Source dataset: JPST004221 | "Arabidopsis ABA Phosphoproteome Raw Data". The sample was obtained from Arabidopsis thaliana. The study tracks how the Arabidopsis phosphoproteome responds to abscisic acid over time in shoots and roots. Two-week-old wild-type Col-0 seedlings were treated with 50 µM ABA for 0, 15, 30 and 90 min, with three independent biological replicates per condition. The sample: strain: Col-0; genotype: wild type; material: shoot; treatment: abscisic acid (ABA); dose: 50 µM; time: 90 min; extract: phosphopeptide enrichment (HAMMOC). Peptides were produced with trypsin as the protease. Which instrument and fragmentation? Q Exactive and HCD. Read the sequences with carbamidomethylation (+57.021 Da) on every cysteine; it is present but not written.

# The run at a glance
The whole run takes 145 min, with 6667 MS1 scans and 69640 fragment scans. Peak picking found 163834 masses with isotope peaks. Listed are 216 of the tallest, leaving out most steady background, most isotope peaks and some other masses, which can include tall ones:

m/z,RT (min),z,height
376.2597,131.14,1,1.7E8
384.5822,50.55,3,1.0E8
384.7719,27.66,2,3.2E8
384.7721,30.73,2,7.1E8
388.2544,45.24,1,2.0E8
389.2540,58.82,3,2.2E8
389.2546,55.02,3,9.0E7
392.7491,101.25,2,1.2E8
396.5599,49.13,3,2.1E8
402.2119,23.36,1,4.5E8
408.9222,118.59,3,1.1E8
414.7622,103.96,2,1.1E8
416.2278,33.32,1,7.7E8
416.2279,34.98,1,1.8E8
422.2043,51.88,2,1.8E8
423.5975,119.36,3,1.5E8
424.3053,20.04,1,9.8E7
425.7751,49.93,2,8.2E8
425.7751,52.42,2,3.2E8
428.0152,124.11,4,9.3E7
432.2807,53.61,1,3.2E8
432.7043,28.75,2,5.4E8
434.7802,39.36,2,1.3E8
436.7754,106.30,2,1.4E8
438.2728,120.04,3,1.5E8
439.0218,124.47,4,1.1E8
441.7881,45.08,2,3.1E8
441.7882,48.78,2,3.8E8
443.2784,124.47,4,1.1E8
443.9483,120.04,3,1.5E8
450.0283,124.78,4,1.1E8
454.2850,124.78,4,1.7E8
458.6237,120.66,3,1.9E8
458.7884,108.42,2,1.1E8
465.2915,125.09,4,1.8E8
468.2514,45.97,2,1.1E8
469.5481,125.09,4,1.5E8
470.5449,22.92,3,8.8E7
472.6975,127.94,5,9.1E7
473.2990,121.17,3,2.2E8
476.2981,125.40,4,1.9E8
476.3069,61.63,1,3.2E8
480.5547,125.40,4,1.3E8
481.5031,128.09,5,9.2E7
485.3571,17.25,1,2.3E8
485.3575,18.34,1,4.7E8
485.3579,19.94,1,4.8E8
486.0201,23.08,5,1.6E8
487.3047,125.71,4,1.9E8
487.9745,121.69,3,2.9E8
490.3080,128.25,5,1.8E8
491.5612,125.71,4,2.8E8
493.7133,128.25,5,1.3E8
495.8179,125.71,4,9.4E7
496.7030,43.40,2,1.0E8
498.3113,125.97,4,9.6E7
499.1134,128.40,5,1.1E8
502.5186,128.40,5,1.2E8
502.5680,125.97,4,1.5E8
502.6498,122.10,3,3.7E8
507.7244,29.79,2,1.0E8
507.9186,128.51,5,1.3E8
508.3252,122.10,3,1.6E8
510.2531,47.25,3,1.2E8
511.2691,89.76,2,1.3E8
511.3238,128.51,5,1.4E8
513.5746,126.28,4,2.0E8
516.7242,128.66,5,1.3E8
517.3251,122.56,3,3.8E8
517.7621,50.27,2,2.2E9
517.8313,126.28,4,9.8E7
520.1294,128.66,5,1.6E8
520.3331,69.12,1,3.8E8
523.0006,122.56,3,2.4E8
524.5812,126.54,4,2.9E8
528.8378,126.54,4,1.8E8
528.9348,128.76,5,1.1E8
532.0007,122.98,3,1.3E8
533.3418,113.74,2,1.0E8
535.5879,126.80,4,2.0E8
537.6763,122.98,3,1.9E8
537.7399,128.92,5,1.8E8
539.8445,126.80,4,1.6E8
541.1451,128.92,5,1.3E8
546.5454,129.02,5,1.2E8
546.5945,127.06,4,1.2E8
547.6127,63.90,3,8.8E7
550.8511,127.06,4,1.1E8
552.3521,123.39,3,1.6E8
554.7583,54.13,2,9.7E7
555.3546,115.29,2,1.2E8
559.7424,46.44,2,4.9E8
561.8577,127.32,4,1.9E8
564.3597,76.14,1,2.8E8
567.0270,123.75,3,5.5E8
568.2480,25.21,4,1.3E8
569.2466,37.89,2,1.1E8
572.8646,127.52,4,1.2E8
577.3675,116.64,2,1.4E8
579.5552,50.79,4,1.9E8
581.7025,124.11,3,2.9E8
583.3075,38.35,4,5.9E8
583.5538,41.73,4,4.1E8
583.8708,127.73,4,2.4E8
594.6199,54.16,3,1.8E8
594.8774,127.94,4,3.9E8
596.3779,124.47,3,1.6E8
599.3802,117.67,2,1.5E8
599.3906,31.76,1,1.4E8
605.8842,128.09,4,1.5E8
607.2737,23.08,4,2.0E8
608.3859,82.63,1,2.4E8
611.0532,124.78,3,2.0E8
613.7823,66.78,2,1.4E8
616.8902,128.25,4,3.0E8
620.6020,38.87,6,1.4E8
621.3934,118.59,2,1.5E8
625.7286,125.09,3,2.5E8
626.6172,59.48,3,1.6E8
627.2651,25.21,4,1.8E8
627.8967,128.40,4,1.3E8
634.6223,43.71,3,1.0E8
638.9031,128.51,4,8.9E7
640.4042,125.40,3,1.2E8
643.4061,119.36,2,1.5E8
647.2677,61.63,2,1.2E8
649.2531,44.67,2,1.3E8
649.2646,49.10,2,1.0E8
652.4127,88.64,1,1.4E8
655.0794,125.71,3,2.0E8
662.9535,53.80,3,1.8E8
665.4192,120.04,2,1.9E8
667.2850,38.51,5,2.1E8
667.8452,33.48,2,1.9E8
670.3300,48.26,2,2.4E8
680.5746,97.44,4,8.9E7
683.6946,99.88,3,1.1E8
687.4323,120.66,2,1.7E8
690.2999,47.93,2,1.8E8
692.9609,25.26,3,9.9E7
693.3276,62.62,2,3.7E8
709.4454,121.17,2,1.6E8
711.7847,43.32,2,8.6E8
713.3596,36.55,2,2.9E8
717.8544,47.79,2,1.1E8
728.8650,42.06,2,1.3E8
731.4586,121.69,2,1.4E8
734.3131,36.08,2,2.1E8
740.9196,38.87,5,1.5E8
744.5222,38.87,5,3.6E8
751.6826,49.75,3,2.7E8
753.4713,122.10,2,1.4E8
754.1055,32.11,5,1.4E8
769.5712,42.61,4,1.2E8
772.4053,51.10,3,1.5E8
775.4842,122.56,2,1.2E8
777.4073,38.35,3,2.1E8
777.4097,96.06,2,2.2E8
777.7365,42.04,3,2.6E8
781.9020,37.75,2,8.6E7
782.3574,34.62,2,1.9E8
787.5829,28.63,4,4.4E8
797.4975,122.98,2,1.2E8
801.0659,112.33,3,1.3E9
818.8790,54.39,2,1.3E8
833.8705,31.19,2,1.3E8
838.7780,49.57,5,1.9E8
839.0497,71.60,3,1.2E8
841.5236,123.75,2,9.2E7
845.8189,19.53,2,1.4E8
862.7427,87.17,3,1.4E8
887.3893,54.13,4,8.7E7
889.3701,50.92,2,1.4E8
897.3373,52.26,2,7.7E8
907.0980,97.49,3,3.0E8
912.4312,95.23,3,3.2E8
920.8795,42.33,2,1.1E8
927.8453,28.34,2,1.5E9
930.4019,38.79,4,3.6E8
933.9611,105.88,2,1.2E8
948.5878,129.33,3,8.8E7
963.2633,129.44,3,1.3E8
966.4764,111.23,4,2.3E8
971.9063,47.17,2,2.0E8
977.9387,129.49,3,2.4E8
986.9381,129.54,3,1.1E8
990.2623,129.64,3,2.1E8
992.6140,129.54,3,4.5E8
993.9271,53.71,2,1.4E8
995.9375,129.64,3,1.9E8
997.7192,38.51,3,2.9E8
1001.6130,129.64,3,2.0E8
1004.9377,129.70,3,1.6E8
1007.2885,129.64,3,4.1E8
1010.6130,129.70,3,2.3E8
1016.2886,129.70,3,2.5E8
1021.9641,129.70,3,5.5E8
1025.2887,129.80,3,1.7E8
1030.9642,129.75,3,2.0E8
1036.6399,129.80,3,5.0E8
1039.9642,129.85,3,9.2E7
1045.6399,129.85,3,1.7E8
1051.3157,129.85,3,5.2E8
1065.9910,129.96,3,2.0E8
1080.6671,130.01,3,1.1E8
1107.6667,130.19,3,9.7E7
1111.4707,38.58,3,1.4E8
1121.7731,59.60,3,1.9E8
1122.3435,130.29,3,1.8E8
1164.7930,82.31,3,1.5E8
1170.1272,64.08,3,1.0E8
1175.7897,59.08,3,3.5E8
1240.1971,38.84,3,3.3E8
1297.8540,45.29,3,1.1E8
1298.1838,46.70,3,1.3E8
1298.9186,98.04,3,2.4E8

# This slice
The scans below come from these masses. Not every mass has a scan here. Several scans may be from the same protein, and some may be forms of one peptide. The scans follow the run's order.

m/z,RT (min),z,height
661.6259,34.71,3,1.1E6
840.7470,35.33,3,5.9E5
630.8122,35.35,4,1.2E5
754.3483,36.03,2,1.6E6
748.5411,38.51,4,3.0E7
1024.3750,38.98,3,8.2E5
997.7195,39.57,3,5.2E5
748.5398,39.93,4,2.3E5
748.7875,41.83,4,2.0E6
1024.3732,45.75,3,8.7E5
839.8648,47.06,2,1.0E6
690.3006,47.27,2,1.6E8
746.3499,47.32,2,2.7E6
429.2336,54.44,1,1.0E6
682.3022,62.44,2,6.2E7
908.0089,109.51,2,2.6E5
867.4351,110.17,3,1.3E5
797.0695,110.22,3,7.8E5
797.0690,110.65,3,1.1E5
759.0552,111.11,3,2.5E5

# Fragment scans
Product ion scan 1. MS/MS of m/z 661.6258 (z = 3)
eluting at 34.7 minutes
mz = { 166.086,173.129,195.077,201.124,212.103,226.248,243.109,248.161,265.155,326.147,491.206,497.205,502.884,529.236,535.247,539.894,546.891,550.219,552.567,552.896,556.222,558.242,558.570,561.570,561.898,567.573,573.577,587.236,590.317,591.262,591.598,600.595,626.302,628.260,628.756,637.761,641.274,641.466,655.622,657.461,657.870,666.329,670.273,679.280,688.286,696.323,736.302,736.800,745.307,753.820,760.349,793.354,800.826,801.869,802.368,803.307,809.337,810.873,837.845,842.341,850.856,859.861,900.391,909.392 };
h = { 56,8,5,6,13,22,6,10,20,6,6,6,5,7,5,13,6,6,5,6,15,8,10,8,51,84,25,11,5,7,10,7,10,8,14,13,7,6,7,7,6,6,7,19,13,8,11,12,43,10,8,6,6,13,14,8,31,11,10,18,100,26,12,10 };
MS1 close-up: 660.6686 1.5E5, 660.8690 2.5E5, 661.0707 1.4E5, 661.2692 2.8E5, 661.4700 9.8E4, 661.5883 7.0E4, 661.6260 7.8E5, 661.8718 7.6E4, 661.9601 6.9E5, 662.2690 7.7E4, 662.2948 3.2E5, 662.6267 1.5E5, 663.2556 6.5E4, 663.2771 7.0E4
Ions assigned: 166.086 is y1; 265.155 is y2; 803.307 is b7; 587.236 is b10^2+; 637.761 is b11^2+; 688.286 is b12^2+; 745.307 is b13^2+; 809.337 is b14^2+; 859.861 is b15^2+; 909.392 is b16^2+; 628.756 is b11-18^2+; 679.280 is b12-18^2+; 696.323 is b13-98^2+; 736.302 is b13-18^2+; 736.800 is b13-17^2+; 760.349 is b14-98^2+; 800.826 is b14-17^2+; 810.873 is b15-98^2+; 850.856 is b15-18^2+; 900.391 is b16-18^2+; 655.622 is p-18^3+; 173.129 is int(TV-28); 201.124 is int(TV); 243.109 is int(QN)
Candidate: SDS[Phospho]PKAHQNQTTNQTVF
Probability: 80%
Competing matches: S[Phospho]DSPKAHQNQTTNQTVF 20%
Source protein: Nitrate reductase [NADH] 2 (NIA2, P11035)

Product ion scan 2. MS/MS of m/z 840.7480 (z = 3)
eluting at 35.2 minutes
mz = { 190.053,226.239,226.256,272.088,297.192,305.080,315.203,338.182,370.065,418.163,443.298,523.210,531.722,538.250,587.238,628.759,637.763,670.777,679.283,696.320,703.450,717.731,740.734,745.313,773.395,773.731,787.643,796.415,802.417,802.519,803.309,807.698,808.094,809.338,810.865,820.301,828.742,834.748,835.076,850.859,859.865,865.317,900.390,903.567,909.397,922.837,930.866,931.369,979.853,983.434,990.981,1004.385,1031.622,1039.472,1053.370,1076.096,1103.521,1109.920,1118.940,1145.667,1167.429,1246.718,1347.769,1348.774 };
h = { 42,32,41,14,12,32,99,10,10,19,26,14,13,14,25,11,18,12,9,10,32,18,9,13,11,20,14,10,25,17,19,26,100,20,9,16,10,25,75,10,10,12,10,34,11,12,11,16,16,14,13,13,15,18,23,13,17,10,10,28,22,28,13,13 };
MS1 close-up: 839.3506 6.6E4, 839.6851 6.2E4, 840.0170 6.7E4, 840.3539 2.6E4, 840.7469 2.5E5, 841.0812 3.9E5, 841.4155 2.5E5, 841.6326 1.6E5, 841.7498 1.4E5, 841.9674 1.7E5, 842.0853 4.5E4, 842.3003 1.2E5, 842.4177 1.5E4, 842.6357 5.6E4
Ions assigned: 315.203 is y3; 443.298 is y4; 703.450 is y6; 802.519 is y7; 903.567 is y8; 1031.622 is y9; 1145.667 is y10; 1246.718 is y11; 1347.769 is y12; 1076.096 is y19^2+; 717.731 is y19^3+; 773.395 is y20^3+; 370.065 is b3; 803.309 is b7; 931.369 is b8; 523.210 is b9^2+; 587.238 is b10^2+; 637.763 is b11^2+; 745.313 is b13^2+; 809.338 is b14^2+; 859.865 is b15^2+; 909.397 is b16^2+; 1039.472 is b18^2+; 1103.521 is b19^2+; 297.192 is y3-18; 272.088 is b3-98; 538.250 is b10-98^2+; 628.759 is b11-18^2+; 679.283 is b12-18^2+; 696.320 is b13-98^2+; 850.859 is b15-18^2+; 900.390 is b16-18^2+; 808.094 is p-98^3+; 834.748 is p-18^3+; 835.076 is p-17^3+; 773.731 is y20^3+ isotope; 1348.774 is y12 isotope
Candidate: SDS[Phospho]PKAHQNQTTNQTVFLKPAK
Probability: 90%
Competing matches: S[Phospho]DSPKAHQNQTTNQTVFLKPAK 10%
Source protein: Nitrate reductase [NADH] 2 (NIA2, P11035)

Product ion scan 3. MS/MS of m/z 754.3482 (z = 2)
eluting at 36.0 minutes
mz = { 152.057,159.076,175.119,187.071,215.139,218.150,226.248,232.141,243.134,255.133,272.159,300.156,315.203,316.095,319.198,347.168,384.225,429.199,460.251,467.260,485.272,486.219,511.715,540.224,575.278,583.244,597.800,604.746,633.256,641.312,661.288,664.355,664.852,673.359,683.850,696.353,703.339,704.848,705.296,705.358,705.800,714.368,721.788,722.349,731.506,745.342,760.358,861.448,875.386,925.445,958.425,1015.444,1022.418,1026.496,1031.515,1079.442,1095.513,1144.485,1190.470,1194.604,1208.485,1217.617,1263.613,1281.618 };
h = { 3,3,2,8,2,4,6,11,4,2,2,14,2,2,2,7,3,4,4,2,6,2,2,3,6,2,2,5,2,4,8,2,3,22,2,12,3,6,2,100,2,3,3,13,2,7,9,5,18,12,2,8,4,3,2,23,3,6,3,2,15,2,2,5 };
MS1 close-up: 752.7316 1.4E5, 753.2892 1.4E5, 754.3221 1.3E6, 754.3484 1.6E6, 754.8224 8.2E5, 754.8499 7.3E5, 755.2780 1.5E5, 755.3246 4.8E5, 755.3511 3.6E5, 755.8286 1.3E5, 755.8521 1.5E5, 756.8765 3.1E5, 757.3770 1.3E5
Ions assigned: 218.150 is y2; 319.198 is y3; 925.445 is y8; 1026.496 is y9; 315.203 is b3; 583.244 is b5; 861.448 is y8-64; 1095.513 is y10-98; 597.800 is y11-98^2+; 1281.618 is y12-98; 641.312 is y12-98^2+; 384.225 is b4-98; 485.272 is b5-98; 1263.613 is b12-98; 705.358 is p-98^2+; 722.349 is p-64^2+; 745.342 is p-18^2+
Candidate: KSVS[Phospho]TPFM[Oxidation]NTTAK
Probability: 90%
Competing matches: KSVST[Phospho]PFM[Oxidation]NTTAK 5%
Source protein: Nitrate reductase [NADH] 2 (NIA2, P11035)

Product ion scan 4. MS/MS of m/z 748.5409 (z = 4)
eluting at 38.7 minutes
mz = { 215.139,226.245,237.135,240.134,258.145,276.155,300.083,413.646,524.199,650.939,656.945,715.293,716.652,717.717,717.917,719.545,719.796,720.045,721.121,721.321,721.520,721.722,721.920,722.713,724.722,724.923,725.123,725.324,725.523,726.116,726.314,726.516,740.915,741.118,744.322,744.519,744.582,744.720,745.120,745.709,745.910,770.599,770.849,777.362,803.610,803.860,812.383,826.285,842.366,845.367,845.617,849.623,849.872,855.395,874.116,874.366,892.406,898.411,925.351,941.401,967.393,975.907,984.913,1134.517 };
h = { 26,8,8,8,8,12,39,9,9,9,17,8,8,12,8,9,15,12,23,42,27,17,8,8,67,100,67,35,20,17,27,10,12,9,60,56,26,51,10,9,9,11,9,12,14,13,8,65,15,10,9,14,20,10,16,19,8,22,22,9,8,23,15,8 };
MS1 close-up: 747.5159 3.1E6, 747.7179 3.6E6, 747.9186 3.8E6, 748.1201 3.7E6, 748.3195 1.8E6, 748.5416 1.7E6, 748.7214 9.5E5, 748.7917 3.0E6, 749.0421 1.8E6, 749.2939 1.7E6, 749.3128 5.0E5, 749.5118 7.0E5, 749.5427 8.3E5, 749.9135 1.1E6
Ions assigned: 842.366 is y14^2+; 237.135 is b2; 826.285 is b7; 413.646 is b7^2+; 925.351 is b8; 941.401 is y16-98^2+; 984.913 is y17-98^2+
Candidate: VHDDDEDVSS[Phospho]EDENETHNSNAVYYK
Probability: 40%
Competing matches: VHDDDEDVS[Phospho]SEDENETHNSNAVYYK 10%
Source protein: Nitrate reductase [NADH] 2 (NIA2, P11035), if the peptide is right

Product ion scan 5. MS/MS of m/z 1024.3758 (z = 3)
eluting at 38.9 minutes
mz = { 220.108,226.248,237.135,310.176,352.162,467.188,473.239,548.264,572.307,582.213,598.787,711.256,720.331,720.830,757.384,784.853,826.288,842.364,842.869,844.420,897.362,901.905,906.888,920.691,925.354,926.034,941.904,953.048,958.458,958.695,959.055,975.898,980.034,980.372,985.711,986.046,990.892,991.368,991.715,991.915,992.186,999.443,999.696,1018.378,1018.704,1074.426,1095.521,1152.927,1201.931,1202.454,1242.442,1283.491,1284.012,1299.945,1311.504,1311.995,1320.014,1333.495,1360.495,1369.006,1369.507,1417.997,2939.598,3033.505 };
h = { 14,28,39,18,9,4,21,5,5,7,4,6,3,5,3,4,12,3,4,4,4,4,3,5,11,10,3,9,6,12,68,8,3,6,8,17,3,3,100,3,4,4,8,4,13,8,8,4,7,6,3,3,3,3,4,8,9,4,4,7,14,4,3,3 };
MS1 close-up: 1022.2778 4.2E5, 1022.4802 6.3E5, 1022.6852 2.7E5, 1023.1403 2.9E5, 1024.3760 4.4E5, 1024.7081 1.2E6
Ions assigned: 310.176 is y2; 473.239 is y3; 572.307 is y4; 757.384 is y6; 844.420 is y7; 958.458 is y8; 1095.521 is y9; 548.264 is y9^2+; 598.787 is y10^2+; 720.331 is y12^2+; 784.853 is y13^2+; 842.364 is y14^2+; 906.888 is y15^2+; 1417.997 is y23^2+; 237.135 is b2; 352.162 is b3; 467.188 is b4; 582.213 is b5; 711.256 is b6; 826.288 is b7; 925.354 is b8; 1299.945 is b22^2+; 1074.426 is y18-98^2+; 1311.504 is y22-98^2+; 1369.006 is y23-98^2+; 897.362 is a8; 991.715 is p-98^3+; 1018.378 is p-18^3+; 1018.704 is p-17^3+; 720.830 is y12^2+ isotope; 842.869 is y14^2+ isotope; 1311.995 is y22-98^2+ isotope; 1369.507 is y23-98^2+ isotope
Candidate: VHDDDEDVS[Phospho]S[Phospho]EDENETHNSNAVYYK
Probability: 99%
Competing matches: none in contention
Source protein: Nitrate reductase [NADH] 2 (NIA2, P11035)

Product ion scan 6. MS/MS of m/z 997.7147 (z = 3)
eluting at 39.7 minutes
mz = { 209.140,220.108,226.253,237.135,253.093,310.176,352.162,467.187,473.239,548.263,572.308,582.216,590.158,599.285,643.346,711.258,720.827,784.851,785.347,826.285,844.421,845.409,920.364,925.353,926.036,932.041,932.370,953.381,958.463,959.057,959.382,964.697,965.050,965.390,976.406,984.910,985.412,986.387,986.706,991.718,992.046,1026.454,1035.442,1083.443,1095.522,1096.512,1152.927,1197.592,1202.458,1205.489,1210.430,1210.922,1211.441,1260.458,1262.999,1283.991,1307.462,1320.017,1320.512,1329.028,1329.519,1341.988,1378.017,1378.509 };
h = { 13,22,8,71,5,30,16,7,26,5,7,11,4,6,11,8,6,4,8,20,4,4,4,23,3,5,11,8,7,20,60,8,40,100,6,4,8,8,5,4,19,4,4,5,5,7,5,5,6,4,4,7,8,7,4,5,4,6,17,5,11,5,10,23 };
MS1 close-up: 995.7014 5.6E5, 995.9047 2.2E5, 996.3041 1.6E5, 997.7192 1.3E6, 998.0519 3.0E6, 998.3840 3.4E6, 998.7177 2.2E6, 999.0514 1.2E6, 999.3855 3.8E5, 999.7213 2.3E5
Ions assigned: 310.176 is y2; 473.239 is y3; 572.308 is y4; 643.346 is y5; 844.421 is y7; 958.463 is y8; 1095.522 is y9; 548.263 is y9^2+; 784.851 is y13^2+; 1083.443 is y18^2+; 1378.017 is y23^2+; 964.697 is y24^3+; 237.135 is b2; 352.162 is b3; 467.187 is b4; 582.216 is b5; 711.258 is b6; 826.285 is b7; 925.353 is b8; 1210.430 is b21^2+; 984.910 is y17-98^2+; 1329.028 is y23-98^2+; 209.140 is a2; 991.718 is p-18^3+; 992.046 is p-17^3+; 253.093 is int(HD); 785.347 is y13^2+ isotope; 985.412 is y17-98^2+ isotope; 1210.922 is b21^2+ isotope; 1329.519 is y23-98^2+ isotope; 1378.509 is y23^2+ isotope
Candidate: VHDDDEDVSS[Phospho]EDENETHNSNAVYYK
Probability: 45%
Competing matches: VHDDDEDVS[Phospho]SEDENETHNSNAVYYK 40%
Source protein: Nitrate reductase [NADH] 2 (NIA2, P11035)

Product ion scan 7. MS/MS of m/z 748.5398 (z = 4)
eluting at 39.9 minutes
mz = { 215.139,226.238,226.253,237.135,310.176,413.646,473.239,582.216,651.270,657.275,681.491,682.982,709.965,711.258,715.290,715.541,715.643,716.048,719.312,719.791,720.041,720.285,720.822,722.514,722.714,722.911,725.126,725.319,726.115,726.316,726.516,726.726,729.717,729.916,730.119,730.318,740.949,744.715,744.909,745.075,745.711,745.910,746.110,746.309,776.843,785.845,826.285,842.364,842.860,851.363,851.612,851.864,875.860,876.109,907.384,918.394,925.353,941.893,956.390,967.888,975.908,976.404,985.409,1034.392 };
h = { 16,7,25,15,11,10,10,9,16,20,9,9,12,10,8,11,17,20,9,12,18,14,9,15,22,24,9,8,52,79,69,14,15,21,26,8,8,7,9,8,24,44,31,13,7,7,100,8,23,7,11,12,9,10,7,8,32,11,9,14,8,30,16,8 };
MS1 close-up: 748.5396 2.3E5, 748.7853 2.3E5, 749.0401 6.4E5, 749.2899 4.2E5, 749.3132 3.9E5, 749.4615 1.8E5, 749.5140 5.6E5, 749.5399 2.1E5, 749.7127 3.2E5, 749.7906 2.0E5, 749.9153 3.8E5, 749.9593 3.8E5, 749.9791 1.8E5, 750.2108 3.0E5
Ions assigned: 310.176 is y2; 473.239 is y3; 842.364 is y14^2+; 237.135 is b2; 582.216 is b5; 711.258 is b6; 826.285 is b7; 413.646 is b7^2+; 925.353 is b8
Candidate: VHDDDEDVSS[Phospho]EDENETHNSNAVYYK
Probability: 35%
Competing matches: VHDDDEDVS[Phospho]SEDENETHNSNAVYYK 30%; VHDDDEDVSSEDENETHNS[Phospho]NAVYYK 15%
Source protein: Nitrate reductase [NADH] 2 (NIA2, P11035)

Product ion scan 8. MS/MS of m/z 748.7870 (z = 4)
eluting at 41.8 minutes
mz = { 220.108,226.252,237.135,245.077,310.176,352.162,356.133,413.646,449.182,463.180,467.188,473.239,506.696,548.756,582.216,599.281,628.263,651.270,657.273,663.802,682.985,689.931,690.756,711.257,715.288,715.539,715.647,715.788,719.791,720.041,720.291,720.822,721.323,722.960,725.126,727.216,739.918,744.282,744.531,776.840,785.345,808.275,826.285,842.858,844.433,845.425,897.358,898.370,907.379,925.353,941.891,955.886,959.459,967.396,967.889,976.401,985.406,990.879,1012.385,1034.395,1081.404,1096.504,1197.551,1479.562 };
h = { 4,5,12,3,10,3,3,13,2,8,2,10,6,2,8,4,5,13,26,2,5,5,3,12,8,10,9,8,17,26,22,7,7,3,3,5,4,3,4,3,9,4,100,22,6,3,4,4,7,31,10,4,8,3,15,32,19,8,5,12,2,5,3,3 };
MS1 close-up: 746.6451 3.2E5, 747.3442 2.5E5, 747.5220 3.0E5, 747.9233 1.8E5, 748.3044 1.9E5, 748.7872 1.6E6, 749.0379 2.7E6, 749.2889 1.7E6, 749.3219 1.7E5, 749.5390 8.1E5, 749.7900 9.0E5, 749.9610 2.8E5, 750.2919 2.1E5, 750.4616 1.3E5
Ions assigned: 310.176 is y2; 473.239 is y3; 990.879 is y16^2+; 1034.395 is y17^2+; 689.931 is y17^3+; 722.960 is y18^3+; 237.135 is b2; 352.162 is b3; 467.188 is b4; 582.216 is b5; 711.257 is b6; 356.133 is b6^2+; 826.285 is b7; 413.646 is b7^2+; 925.353 is b8; 463.180 is b8^2+; 1012.385 is b9; 506.696 is b9^2+; 898.370 is y15-98^2+; 941.891 is y16-98^2+; 985.406 is y17-98^2+; 449.182 is b4-18; 808.275 is b7-18; 1081.404 is b10-18; 897.358 is a8; 744.282 is p-18^4+; 744.531 is p-17^4+; 245.077 is int(DE)
Candidate: VHDDDEDVSSEDEN[Deamidated]ETHNS[Phospho]NAVYYK
Probability: 45%
Competing matches: VHDDDEDVSSEDENETHN[Deamidated]S[Phospho]NAVYYK 35%; VHDDDEDVSSEDENETHNS[Phospho]N[Deamidated]AVYYK 5%
Source protein: Nitrate reductase [NADH] 2 (NIA2, P11035)

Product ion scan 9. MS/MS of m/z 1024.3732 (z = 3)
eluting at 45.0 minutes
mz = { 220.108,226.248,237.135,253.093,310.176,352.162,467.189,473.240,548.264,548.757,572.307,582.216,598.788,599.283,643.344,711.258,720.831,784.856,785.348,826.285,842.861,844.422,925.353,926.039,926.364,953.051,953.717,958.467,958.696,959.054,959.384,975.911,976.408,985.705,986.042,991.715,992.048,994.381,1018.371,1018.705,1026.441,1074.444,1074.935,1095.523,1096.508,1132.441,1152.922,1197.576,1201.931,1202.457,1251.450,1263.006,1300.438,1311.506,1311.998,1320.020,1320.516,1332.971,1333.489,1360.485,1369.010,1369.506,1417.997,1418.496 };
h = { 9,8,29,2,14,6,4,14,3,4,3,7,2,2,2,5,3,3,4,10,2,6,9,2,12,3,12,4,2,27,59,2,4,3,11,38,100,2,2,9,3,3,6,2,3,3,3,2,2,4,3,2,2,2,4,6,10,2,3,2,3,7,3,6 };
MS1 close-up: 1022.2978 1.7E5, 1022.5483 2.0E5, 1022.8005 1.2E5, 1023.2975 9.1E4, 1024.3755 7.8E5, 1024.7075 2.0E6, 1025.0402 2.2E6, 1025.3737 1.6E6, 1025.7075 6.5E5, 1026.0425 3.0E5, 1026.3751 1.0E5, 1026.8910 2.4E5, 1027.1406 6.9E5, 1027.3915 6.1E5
The same precursor as scan 5, but 6 min later. Shared peaks include scan 5's y4, y7, y8, y9, y9^2+, y10^2+, y13^2+ and y23^2+.
Ions assigned: 310.176 is y2; 473.240 is y3; 572.307 is y4; 643.344 is y5; 844.422 is y7; 958.467 is y8; 1095.523 is y9; 548.264 is y9^2+; 598.788 is y10^2+; 784.856 is y13^2+; 1360.485 is y22^2+; 1417.997 is y23^2+; 237.135 is b2; 352.162 is b3; 467.189 is b4; 582.216 is b5; 711.258 is b6; 826.285 is b7; 925.353 is b8; 1369.010 is y23-98^2+; 994.381 is b9-98; 991.715 is p-98^3+; 1018.371 is p-18^3+; 1018.705 is p-17^3+; 992.048 is p-98^3+ isotope; 1369.506 is y23-98^2+ isotope; 1418.496 is y23^2+ isotope
Candidate: VHDDDEDVS[Phospho]S[Phospho]EDENETHNSNAVYYK
Probability: 95%
Competing matches: none in contention
Source protein: Nitrate reductase [NADH] 2 (NIA2, P11035)

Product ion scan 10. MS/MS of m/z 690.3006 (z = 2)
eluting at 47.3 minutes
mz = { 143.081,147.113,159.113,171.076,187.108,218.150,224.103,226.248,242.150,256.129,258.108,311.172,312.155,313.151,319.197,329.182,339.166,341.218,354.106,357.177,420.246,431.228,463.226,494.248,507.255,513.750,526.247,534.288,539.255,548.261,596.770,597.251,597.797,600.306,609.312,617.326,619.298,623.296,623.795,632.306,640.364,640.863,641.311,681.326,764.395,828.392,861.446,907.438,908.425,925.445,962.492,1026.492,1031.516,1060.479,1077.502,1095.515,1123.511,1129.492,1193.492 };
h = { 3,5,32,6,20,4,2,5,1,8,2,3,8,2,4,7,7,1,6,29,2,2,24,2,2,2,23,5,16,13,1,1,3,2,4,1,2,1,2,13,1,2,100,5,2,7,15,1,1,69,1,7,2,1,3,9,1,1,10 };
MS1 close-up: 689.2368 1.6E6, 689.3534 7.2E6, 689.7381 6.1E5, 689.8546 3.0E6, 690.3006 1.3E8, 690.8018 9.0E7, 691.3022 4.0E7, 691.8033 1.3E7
Relative to scan 3, the neutral mass is about 128.10 Da lighter. Shared peaks include scan 3's y2, y3, y8 and y9. Shifted by that mass: that scan's b3 to 187.108 (b2 here).
Ions assigned: 147.113 is y1; 218.150 is y2; 319.197 is y3; 420.246 is y4; 534.288 is y5; 681.326 is y6; 828.392 is y7; 925.445 is y8; 463.226 is y8^2+; 1026.492 is y9; 513.750 is y9^2+; 1193.492 is y10; 597.251 is y10^2+; 187.108 is b2; 354.106 is b3; 617.326 is y6-64; 764.395 is y7-64; 861.446 is y8-64; 907.438 is y8-18; 908.425 is y8-17; 431.228 is y8-64^2+; 962.492 is y9-64; 1095.515 is y10-98; 1129.492 is y10-64; 548.261 is y10-98^2+; 597.797 is y11-98^2+; 256.129 is b3-98; 357.177 is b4-98; 159.113 is a2; 641.311 is p-98^2+
Candidate: SVS[Phospho]TPFM[Oxidation]NTTAK
Probability: 99%
Competing matches: none in contention
Source protein: Nitrate reductase [NADH] 2 (NIA2, P11035)

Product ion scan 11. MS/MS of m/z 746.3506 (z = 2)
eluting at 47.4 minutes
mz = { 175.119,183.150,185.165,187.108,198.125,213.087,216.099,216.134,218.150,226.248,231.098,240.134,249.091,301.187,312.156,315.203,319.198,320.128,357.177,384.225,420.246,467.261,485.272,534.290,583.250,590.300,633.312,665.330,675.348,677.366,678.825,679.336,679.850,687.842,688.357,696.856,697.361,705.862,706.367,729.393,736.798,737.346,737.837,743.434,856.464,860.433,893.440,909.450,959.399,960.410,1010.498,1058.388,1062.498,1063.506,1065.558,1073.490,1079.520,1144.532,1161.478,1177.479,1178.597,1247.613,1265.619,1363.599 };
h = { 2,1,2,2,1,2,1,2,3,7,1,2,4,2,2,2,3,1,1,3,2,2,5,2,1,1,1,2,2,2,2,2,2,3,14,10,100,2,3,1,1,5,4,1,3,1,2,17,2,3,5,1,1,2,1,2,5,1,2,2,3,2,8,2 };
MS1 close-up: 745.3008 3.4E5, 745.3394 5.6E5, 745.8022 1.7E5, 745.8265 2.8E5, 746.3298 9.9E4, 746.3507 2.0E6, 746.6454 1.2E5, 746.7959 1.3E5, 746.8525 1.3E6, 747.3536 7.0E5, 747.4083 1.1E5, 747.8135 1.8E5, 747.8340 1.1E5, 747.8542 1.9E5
Relative to scan 3, the neutral mass is about 16.00 Da lighter. The peaks in common include that scan's b3, b5, y2 and y3. Moved by the same mass: scan 3's y8 to 909.450, y9 to 1010.498.
Ions assigned: 218.150 is y2; 319.198 is y3; 420.246 is y4; 534.290 is y5; 665.330 is y6; 909.450 is y8; 1010.498 is y9; 1363.599 is y12; 216.134 is b2; 315.203 is b3; 583.250 is b5; 301.187 is y3-18; 1079.520 is y10-98; 1178.597 is y11-98; 1265.619 is y12-98; 633.312 is y12-98^2+; 198.125 is b2-18; 384.225 is b4-98; 485.272 is b5-98; 729.393 is b7-98; 860.433 is b8-98; 1247.613 is b12-98; 697.361 is p-98^2+; 737.346 is p-18^2+; 737.837 is p-17^2+; 187.108 is int(SV); 216.099 is int(NT)
Candidate: KSVS[Phospho]TPFMNTTAK
Probability: 95%
Competing matches: none in contention
Source protein: Nitrate reductase [NADH] 2 (NIA2, P11035)

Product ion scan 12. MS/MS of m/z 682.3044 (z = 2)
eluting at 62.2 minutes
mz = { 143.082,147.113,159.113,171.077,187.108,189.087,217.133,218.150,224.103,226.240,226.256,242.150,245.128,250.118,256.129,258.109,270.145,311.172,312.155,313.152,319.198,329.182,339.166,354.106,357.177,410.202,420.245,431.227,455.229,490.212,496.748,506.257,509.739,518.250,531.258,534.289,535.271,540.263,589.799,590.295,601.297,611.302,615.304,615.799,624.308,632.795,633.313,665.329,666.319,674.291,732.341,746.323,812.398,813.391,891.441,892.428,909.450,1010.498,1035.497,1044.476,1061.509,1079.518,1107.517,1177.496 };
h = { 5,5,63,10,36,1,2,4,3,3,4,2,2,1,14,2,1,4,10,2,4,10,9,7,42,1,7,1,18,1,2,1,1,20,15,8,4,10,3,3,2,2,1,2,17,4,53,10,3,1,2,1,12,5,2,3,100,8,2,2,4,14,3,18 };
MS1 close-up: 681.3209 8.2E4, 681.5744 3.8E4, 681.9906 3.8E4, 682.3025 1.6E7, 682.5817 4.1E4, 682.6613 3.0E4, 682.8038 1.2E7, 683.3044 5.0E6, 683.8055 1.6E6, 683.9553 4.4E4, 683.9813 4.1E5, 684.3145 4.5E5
Against scan 10, the neutral mass is about 15.99 Da lighter. The peaks in common include that scan's b2, b3, y1, y2, y3, y4 and y5. Moved by the same mass, divided by the ion's charge: that scan's y6 to 665.329, y7 to 812.398, y8 to 909.450, y8^2+ to 455.229, y9 to 1010.498.
Ions assigned: 147.113 is y1; 218.150 is y2; 319.198 is y3; 420.245 is y4; 534.289 is y5; 665.329 is y6; 812.398 is y7; 909.450 is y8; 455.229 is y8^2+; 1010.498 is y9; 1177.496 is y10; 187.108 is b2; 354.106 is b3; 891.441 is y8-18; 892.428 is y8-17; 496.748 is y9-18^2+; 1079.518 is y10-98; 540.263 is y10-98^2+; 589.799 is y11-98^2+; 256.129 is b3-98; 357.177 is b4-98; 601.297 is b6-98; 732.341 is b7-98; 159.113 is a2; 633.313 is p-98^2+; 217.133 is int(PF-28); 245.128 is int(PF); 490.212 is int(PFMN); 590.295 is y11-98^2+ isotope
Candidate: SVS[Phospho]TPFMNTTAK
Probability: 99%
Competing matches: none in contention
Source protein: Nitrate reductase [NADH] 2 (NIA2, P11035)

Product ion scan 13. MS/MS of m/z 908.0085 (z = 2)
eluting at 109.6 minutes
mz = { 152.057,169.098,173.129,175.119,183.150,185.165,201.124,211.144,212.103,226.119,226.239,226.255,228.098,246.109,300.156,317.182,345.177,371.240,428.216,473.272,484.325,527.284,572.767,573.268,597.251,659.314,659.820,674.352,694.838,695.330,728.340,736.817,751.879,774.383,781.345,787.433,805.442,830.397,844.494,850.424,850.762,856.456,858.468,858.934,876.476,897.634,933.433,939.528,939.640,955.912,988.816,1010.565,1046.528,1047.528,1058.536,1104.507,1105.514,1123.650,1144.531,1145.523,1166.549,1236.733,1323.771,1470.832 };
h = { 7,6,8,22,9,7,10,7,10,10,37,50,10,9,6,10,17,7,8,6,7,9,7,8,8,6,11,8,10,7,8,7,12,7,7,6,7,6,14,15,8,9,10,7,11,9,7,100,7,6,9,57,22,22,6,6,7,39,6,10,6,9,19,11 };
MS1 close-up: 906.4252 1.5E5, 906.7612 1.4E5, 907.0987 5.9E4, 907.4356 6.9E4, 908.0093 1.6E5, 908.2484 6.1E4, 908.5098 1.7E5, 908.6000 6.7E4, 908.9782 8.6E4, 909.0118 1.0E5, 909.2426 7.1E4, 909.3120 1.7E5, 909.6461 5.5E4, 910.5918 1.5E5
Ions assigned: 175.119 is y1; 371.240 is y3; 939.528 is y9; 1010.565 is y10; 1123.650 is y11; 1236.733 is y12; 1323.771 is y13; 1470.832 is y14; 246.109 is b3; 345.177 is b4; 805.442 is b8; 876.476 is b9; 228.098 is b3-18; 674.352 is b7-18; 787.433 is b8-18; 858.468 is b9-18; 317.182 is a4; 169.098 is int(AP); 173.129 is int(SL-28); 183.150 is int(PI-28); 201.124 is int(SL); 211.144 is int(PI); 300.156 is int(IGE)
Candidate: SSAVFSLLAPIGEATPVR
Probability: 99%
Competing matches: none in contention
Source protein: Nitrate reductase [NADH] 2 (NIA2, P11035)

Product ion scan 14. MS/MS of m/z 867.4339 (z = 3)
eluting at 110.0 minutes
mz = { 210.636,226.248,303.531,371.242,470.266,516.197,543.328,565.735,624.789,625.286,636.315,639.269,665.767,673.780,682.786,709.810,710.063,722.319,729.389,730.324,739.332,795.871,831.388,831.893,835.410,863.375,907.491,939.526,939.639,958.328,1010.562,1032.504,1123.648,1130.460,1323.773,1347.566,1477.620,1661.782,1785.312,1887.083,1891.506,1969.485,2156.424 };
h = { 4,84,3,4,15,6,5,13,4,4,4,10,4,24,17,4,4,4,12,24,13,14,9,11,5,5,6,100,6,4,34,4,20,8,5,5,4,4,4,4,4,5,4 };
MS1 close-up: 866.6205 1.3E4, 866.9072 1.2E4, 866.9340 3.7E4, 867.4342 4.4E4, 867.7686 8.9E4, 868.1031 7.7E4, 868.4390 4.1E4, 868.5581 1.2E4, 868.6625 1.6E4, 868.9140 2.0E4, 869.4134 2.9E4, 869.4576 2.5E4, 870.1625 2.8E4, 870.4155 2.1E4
Ions assigned: 371.242 is y3; 543.328 is y5; 729.389 is y7; 939.526 is y9; 470.266 is y9^2+; 1010.562 is y10; 1123.648 is y11; 1323.773 is y13; 516.197 is b10^2+; 1130.460 is b11; 565.735 is b11^2+; 639.269 is b12^2+; 682.786 is b13^2+; 739.332 is b14^2+; 795.871 is b15^2+; 1661.782 is b16; 831.388 is b16^2+; 673.780 is b13-18^2+; 730.324 is b14-18^2+; 831.893 is b16^2+ isotope
Candidate: PNNS[Phospho]VHGSSAVFSLLAPIGEATPVR
Probability: 40%
Competing matches: PNNSVHGSS[Phospho]AVFSLLAPIGEATPVR 25%; PNNSVHGS[Phospho]SAVFSLLAPIGEATPVR 25%
Source protein: Nitrate reductase [NADH] 2 (NIA2, P11035)

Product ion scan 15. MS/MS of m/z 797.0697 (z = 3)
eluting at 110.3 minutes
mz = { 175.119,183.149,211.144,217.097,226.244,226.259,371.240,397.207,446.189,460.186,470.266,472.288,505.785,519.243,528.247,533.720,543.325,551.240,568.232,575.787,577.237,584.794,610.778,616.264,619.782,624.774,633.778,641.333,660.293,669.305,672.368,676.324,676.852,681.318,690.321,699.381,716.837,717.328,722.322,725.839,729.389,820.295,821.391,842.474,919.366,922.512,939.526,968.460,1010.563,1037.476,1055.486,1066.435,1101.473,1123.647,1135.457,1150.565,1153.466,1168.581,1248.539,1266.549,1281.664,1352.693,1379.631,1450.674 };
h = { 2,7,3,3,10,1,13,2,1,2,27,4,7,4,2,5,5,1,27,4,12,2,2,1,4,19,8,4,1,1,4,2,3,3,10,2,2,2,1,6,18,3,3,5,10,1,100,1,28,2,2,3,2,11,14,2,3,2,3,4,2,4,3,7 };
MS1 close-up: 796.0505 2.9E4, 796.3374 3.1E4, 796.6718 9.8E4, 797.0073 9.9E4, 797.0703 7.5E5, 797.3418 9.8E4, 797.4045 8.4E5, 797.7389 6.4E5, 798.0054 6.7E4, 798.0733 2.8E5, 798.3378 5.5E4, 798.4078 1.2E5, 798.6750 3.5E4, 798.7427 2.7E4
Ions assigned: 175.119 is y1; 371.240 is y3; 472.288 is y4; 543.325 is y5; 672.368 is y6; 729.389 is y7; 842.474 is y8; 939.526 is y9; 470.266 is y9^2+; 1010.563 is y10; 505.785 is y10^2+; 1123.647 is y11; 820.295 is b8; 919.366 is b9; 460.186 is b9^2+; 1066.435 is b10; 533.720 is b10^2+; 1153.466 is b11; 577.237 is b11^2+; 1266.549 is b12; 633.778 is b12^2+; 1379.631 is b13; 690.321 is b13^2+; 1450.674 is b14; 725.839 is b14^2+; 722.322 is b8-98; 821.391 is b9-98; 968.460 is b10-98; 1055.486 is b11-98; 1135.457 is b11-18; 528.247 is b11-98^2+; 568.232 is b11-18^2+; 1168.581 is b12-98; 1248.539 is b12-18; 584.794 is b12-98^2+; 624.774 is b12-18^2+; 1281.664 is b13-98; 641.333 is b13-98^2+; 681.318 is b13-18^2+; 1352.693 is b14-98; 676.852 is b14-98^2+; 716.837 is b14-18^2+; 717.328 is b14-17^2+; 183.149 is int(PI-28); 211.144 is int(PI); 397.207 is int(PIGE)
Candidate: NSVHGS[Phospho]SAVFSLLAPIGEATPVR
Probability: 40%
Competing matches: NSVHGSS[Phospho]AVFSLLAPIGEATPVR 30%; NS[Phospho]VHGSSAVFSLLAPIGEATPVR 25%
Source protein: Nitrate reductase [NADH] 2 (NIA2, P11035)

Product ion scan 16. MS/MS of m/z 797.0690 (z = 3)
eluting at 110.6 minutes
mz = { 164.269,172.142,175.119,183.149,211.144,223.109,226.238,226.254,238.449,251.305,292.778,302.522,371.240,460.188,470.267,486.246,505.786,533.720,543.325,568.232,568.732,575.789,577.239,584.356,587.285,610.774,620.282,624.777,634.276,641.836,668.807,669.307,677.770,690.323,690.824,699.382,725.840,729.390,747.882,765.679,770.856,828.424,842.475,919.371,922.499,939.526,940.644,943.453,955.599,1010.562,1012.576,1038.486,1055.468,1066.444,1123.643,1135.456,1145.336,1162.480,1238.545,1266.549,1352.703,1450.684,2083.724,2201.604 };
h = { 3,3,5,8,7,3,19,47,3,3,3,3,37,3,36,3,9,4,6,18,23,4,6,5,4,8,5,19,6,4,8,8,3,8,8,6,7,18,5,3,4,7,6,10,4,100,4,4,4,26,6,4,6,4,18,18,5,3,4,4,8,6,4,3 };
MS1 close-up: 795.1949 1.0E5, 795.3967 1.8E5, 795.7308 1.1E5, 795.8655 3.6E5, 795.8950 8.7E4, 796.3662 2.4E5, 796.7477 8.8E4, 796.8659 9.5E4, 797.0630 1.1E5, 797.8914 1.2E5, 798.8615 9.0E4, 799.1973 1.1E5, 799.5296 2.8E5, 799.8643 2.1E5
Ions assigned: 175.119 is y1; 371.240 is y3; 543.325 is y5; 729.390 is y7; 842.475 is y8; 939.526 is y9; 470.267 is y9^2+; 1010.562 is y10; 505.786 is y10^2+; 1123.643 is y11; 919.371 is b9; 460.188 is b9^2+; 1066.444 is b10; 533.720 is b10^2+; 577.239 is b11^2+; 1266.549 is b12; 690.323 is b13^2+; 1450.684 is b14; 725.840 is b14^2+; 922.499 is y9-17; 1135.456 is b11-18; 568.232 is b11-18^2+; 624.777 is b12-18^2+; 1352.703 is b14-98; 183.149 is int(PI-28); 211.144 is int(PI); 568.732 is b11-18^2+ isotope; 690.824 is b13^2+ isotope
Candidate: NSVHGSS[Phospho]AVFSLLAPIGEATPVR
Probability: 40%
Competing matches: NSVHGS[Phospho]SAVFSLLAPIGEATPVR 30%; NS[Phospho]VHGSSAVFSLLAPIGEATPVR 25%
Source protein: Nitrate reductase [NADH] 2 (NIA2, P11035)

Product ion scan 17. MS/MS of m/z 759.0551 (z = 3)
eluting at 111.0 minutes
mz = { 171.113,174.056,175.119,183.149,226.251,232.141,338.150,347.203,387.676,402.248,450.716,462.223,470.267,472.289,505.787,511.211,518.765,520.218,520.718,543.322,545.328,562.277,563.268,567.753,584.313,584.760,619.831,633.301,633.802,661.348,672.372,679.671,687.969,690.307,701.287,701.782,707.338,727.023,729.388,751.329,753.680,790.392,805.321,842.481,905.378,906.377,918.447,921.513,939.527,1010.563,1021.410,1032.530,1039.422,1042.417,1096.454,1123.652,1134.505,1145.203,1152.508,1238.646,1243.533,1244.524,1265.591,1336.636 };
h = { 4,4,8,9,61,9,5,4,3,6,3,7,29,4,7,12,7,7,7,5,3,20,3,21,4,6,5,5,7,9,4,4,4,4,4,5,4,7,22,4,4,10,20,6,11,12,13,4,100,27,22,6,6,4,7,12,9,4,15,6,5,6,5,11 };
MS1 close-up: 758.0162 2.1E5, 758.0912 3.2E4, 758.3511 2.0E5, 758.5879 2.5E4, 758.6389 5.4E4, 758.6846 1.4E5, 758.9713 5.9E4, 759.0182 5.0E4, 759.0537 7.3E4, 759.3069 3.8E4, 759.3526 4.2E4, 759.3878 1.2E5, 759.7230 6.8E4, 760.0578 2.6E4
Ions assigned: 175.119 is y1; 472.289 is y4; 543.322 is y5; 672.372 is y6; 729.388 is y7; 842.481 is y8; 939.527 is y9; 470.267 is y9^2+; 1010.563 is y10; 505.787 is y10^2+; 1123.652 is y11; 805.321 is b8; 1039.422 is b10; 520.218 is b10^2+; 1152.508 is b11; 1265.591 is b12; 633.301 is b12^2+; 1336.636 is b13; 921.513 is y9-18; 707.338 is b8-98; 1021.410 is b10-18; 511.211 is b10-18^2+; 1134.505 is b11-18; 567.753 is b11-18^2+; 584.313 is b12-98^2+; 1238.646 is b13-98; 619.831 is b13-98^2+; 171.113 is int(AV); 520.718 is b10^2+ isotope; 633.802 is b12^2+ isotope
Candidate: SVHGSS[Phospho]AVFSLLAPIGEATPVR
Probability: 45%
Competing matches: SVHGS[Phospho]SAVFSLLAPIGEATPVR 30%; S[Phospho]VHGSSAVFSLLAPIGEATPVR 20%
Source protein: Nitrate reductase [NADH] 2 (NIA2, P11035)

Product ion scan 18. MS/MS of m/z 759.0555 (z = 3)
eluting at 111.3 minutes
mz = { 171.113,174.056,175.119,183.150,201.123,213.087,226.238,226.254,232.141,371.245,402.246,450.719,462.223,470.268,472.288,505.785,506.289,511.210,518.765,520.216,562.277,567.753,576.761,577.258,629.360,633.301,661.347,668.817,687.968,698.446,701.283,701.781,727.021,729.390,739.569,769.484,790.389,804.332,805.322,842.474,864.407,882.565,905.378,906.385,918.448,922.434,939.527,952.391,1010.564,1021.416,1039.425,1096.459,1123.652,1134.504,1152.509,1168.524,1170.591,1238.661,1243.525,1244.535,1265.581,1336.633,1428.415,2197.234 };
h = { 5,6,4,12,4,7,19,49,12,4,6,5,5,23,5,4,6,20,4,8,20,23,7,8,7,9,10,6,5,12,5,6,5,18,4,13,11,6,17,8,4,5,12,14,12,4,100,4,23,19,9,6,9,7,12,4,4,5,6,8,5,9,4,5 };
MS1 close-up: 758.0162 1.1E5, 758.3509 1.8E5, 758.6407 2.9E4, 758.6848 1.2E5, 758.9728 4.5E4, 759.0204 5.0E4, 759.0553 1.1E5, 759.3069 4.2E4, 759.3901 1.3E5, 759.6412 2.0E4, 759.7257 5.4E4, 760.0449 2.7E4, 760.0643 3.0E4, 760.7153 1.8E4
Ions assigned: 175.119 is y1; 371.245 is y3; 472.288 is y4; 729.390 is y7; 842.474 is y8; 939.527 is y9; 470.268 is y9^2+; 1010.564 is y10; 505.785 is y10^2+; 1123.652 is y11; 805.322 is b8; 952.391 is b9; 1039.425 is b10; 520.216 is b10^2+; 1152.509 is b11; 576.761 is b11^2+; 633.301 is b12^2+; 1336.633 is b13; 668.817 is b13^2+; 1021.416 is b10-18; 511.210 is b10-18^2+; 1134.504 is b11-18; 567.753 is b11-18^2+; 1238.661 is b13-98; 171.113 is int(AV); 201.123 is int(SL); 577.258 is b11^2+ isotope
Candidate: SVHGSS[Phospho]AVFSLLAPIGEATPVR
Probability: 45%
Competing matches: SVHGS[Phospho]SAVFSLLAPIGEATPVR 40%; S[Phospho]VHGSSAVFSLLAPIGEATPVR 15%
Source protein: Nitrate reductase [NADH] 2 (NIA2, P11035)

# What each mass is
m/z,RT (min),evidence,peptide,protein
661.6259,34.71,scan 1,SDS[Phospho]PKAHQNQTTNQTVF (site uncertain),NIA2
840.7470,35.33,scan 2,SDS[Phospho]PKAHQNQTTNQTVFLKPAK (site uncertain),NIA2
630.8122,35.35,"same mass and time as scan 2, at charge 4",SDS[Phospho]PKAHQNQTTNQTVFLKPAK (site uncertain),NIA2
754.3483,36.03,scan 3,KSVS[Phospho]TPFM[Oxidation]NTTAK (site uncertain),NIA2
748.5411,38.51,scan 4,VHDDDEDVSS[Phospho]EDENETHNSNAVYYK (only a guess),"NIA2, if the peptide is right"
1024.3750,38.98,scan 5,VHDDDEDVS[Phospho]S[Phospho]EDENETHNSNAVYYK,NIA2
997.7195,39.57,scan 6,VHDDDEDVSS[Phospho]EDENETHNSNAVYYK (site uncertain),NIA2
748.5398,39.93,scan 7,VHDDDEDVSS[Phospho]EDENETHNSNAVYYK (site uncertain),NIA2
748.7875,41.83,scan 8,VHDDDEDVSSEDEN[Deamidated]ETHNS[Phospho]NAVYYK (uncertain),NIA2
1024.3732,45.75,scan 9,VHDDDEDVS[Phospho]S[Phospho]EDENETHNSNAVYYK,NIA2
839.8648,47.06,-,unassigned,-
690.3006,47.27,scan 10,SVS[Phospho]TPFM[Oxidation]NTTAK,NIA2
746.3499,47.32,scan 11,KSVS[Phospho]TPFMNTTAK,NIA2
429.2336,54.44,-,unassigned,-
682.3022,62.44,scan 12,SVS[Phospho]TPFMNTTAK,NIA2
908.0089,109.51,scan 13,SSAVFSLLAPIGEATPVR,NIA2
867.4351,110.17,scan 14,PNNS[Phospho]VHGSSAVFSLLAPIGEATPVR (site uncertain),NIA2
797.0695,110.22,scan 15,NSVHGS[Phospho]SAVFSLLAPIGEATPVR (site uncertain),NIA2
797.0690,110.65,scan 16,NSVHGSS[Phospho]AVFSLLAPIGEATPVR (site uncertain),NIA2
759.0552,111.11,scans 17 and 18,SVHGSS[Phospho]AVFSLLAPIGEATPVR (site uncertain),NIA2

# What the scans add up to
- Scans 1, 2, 3, 5, 6, 7, 8, 9, 10, 11, 12, 13, 14, 15, 16, 17 and 18: 9 peptides of Nitrate reductase [NADH] 2 (NIA2, P11035). These scans cover residues 32-78, 531-543 and 628-652 of its 917 residues. Scan 4 may belong here too.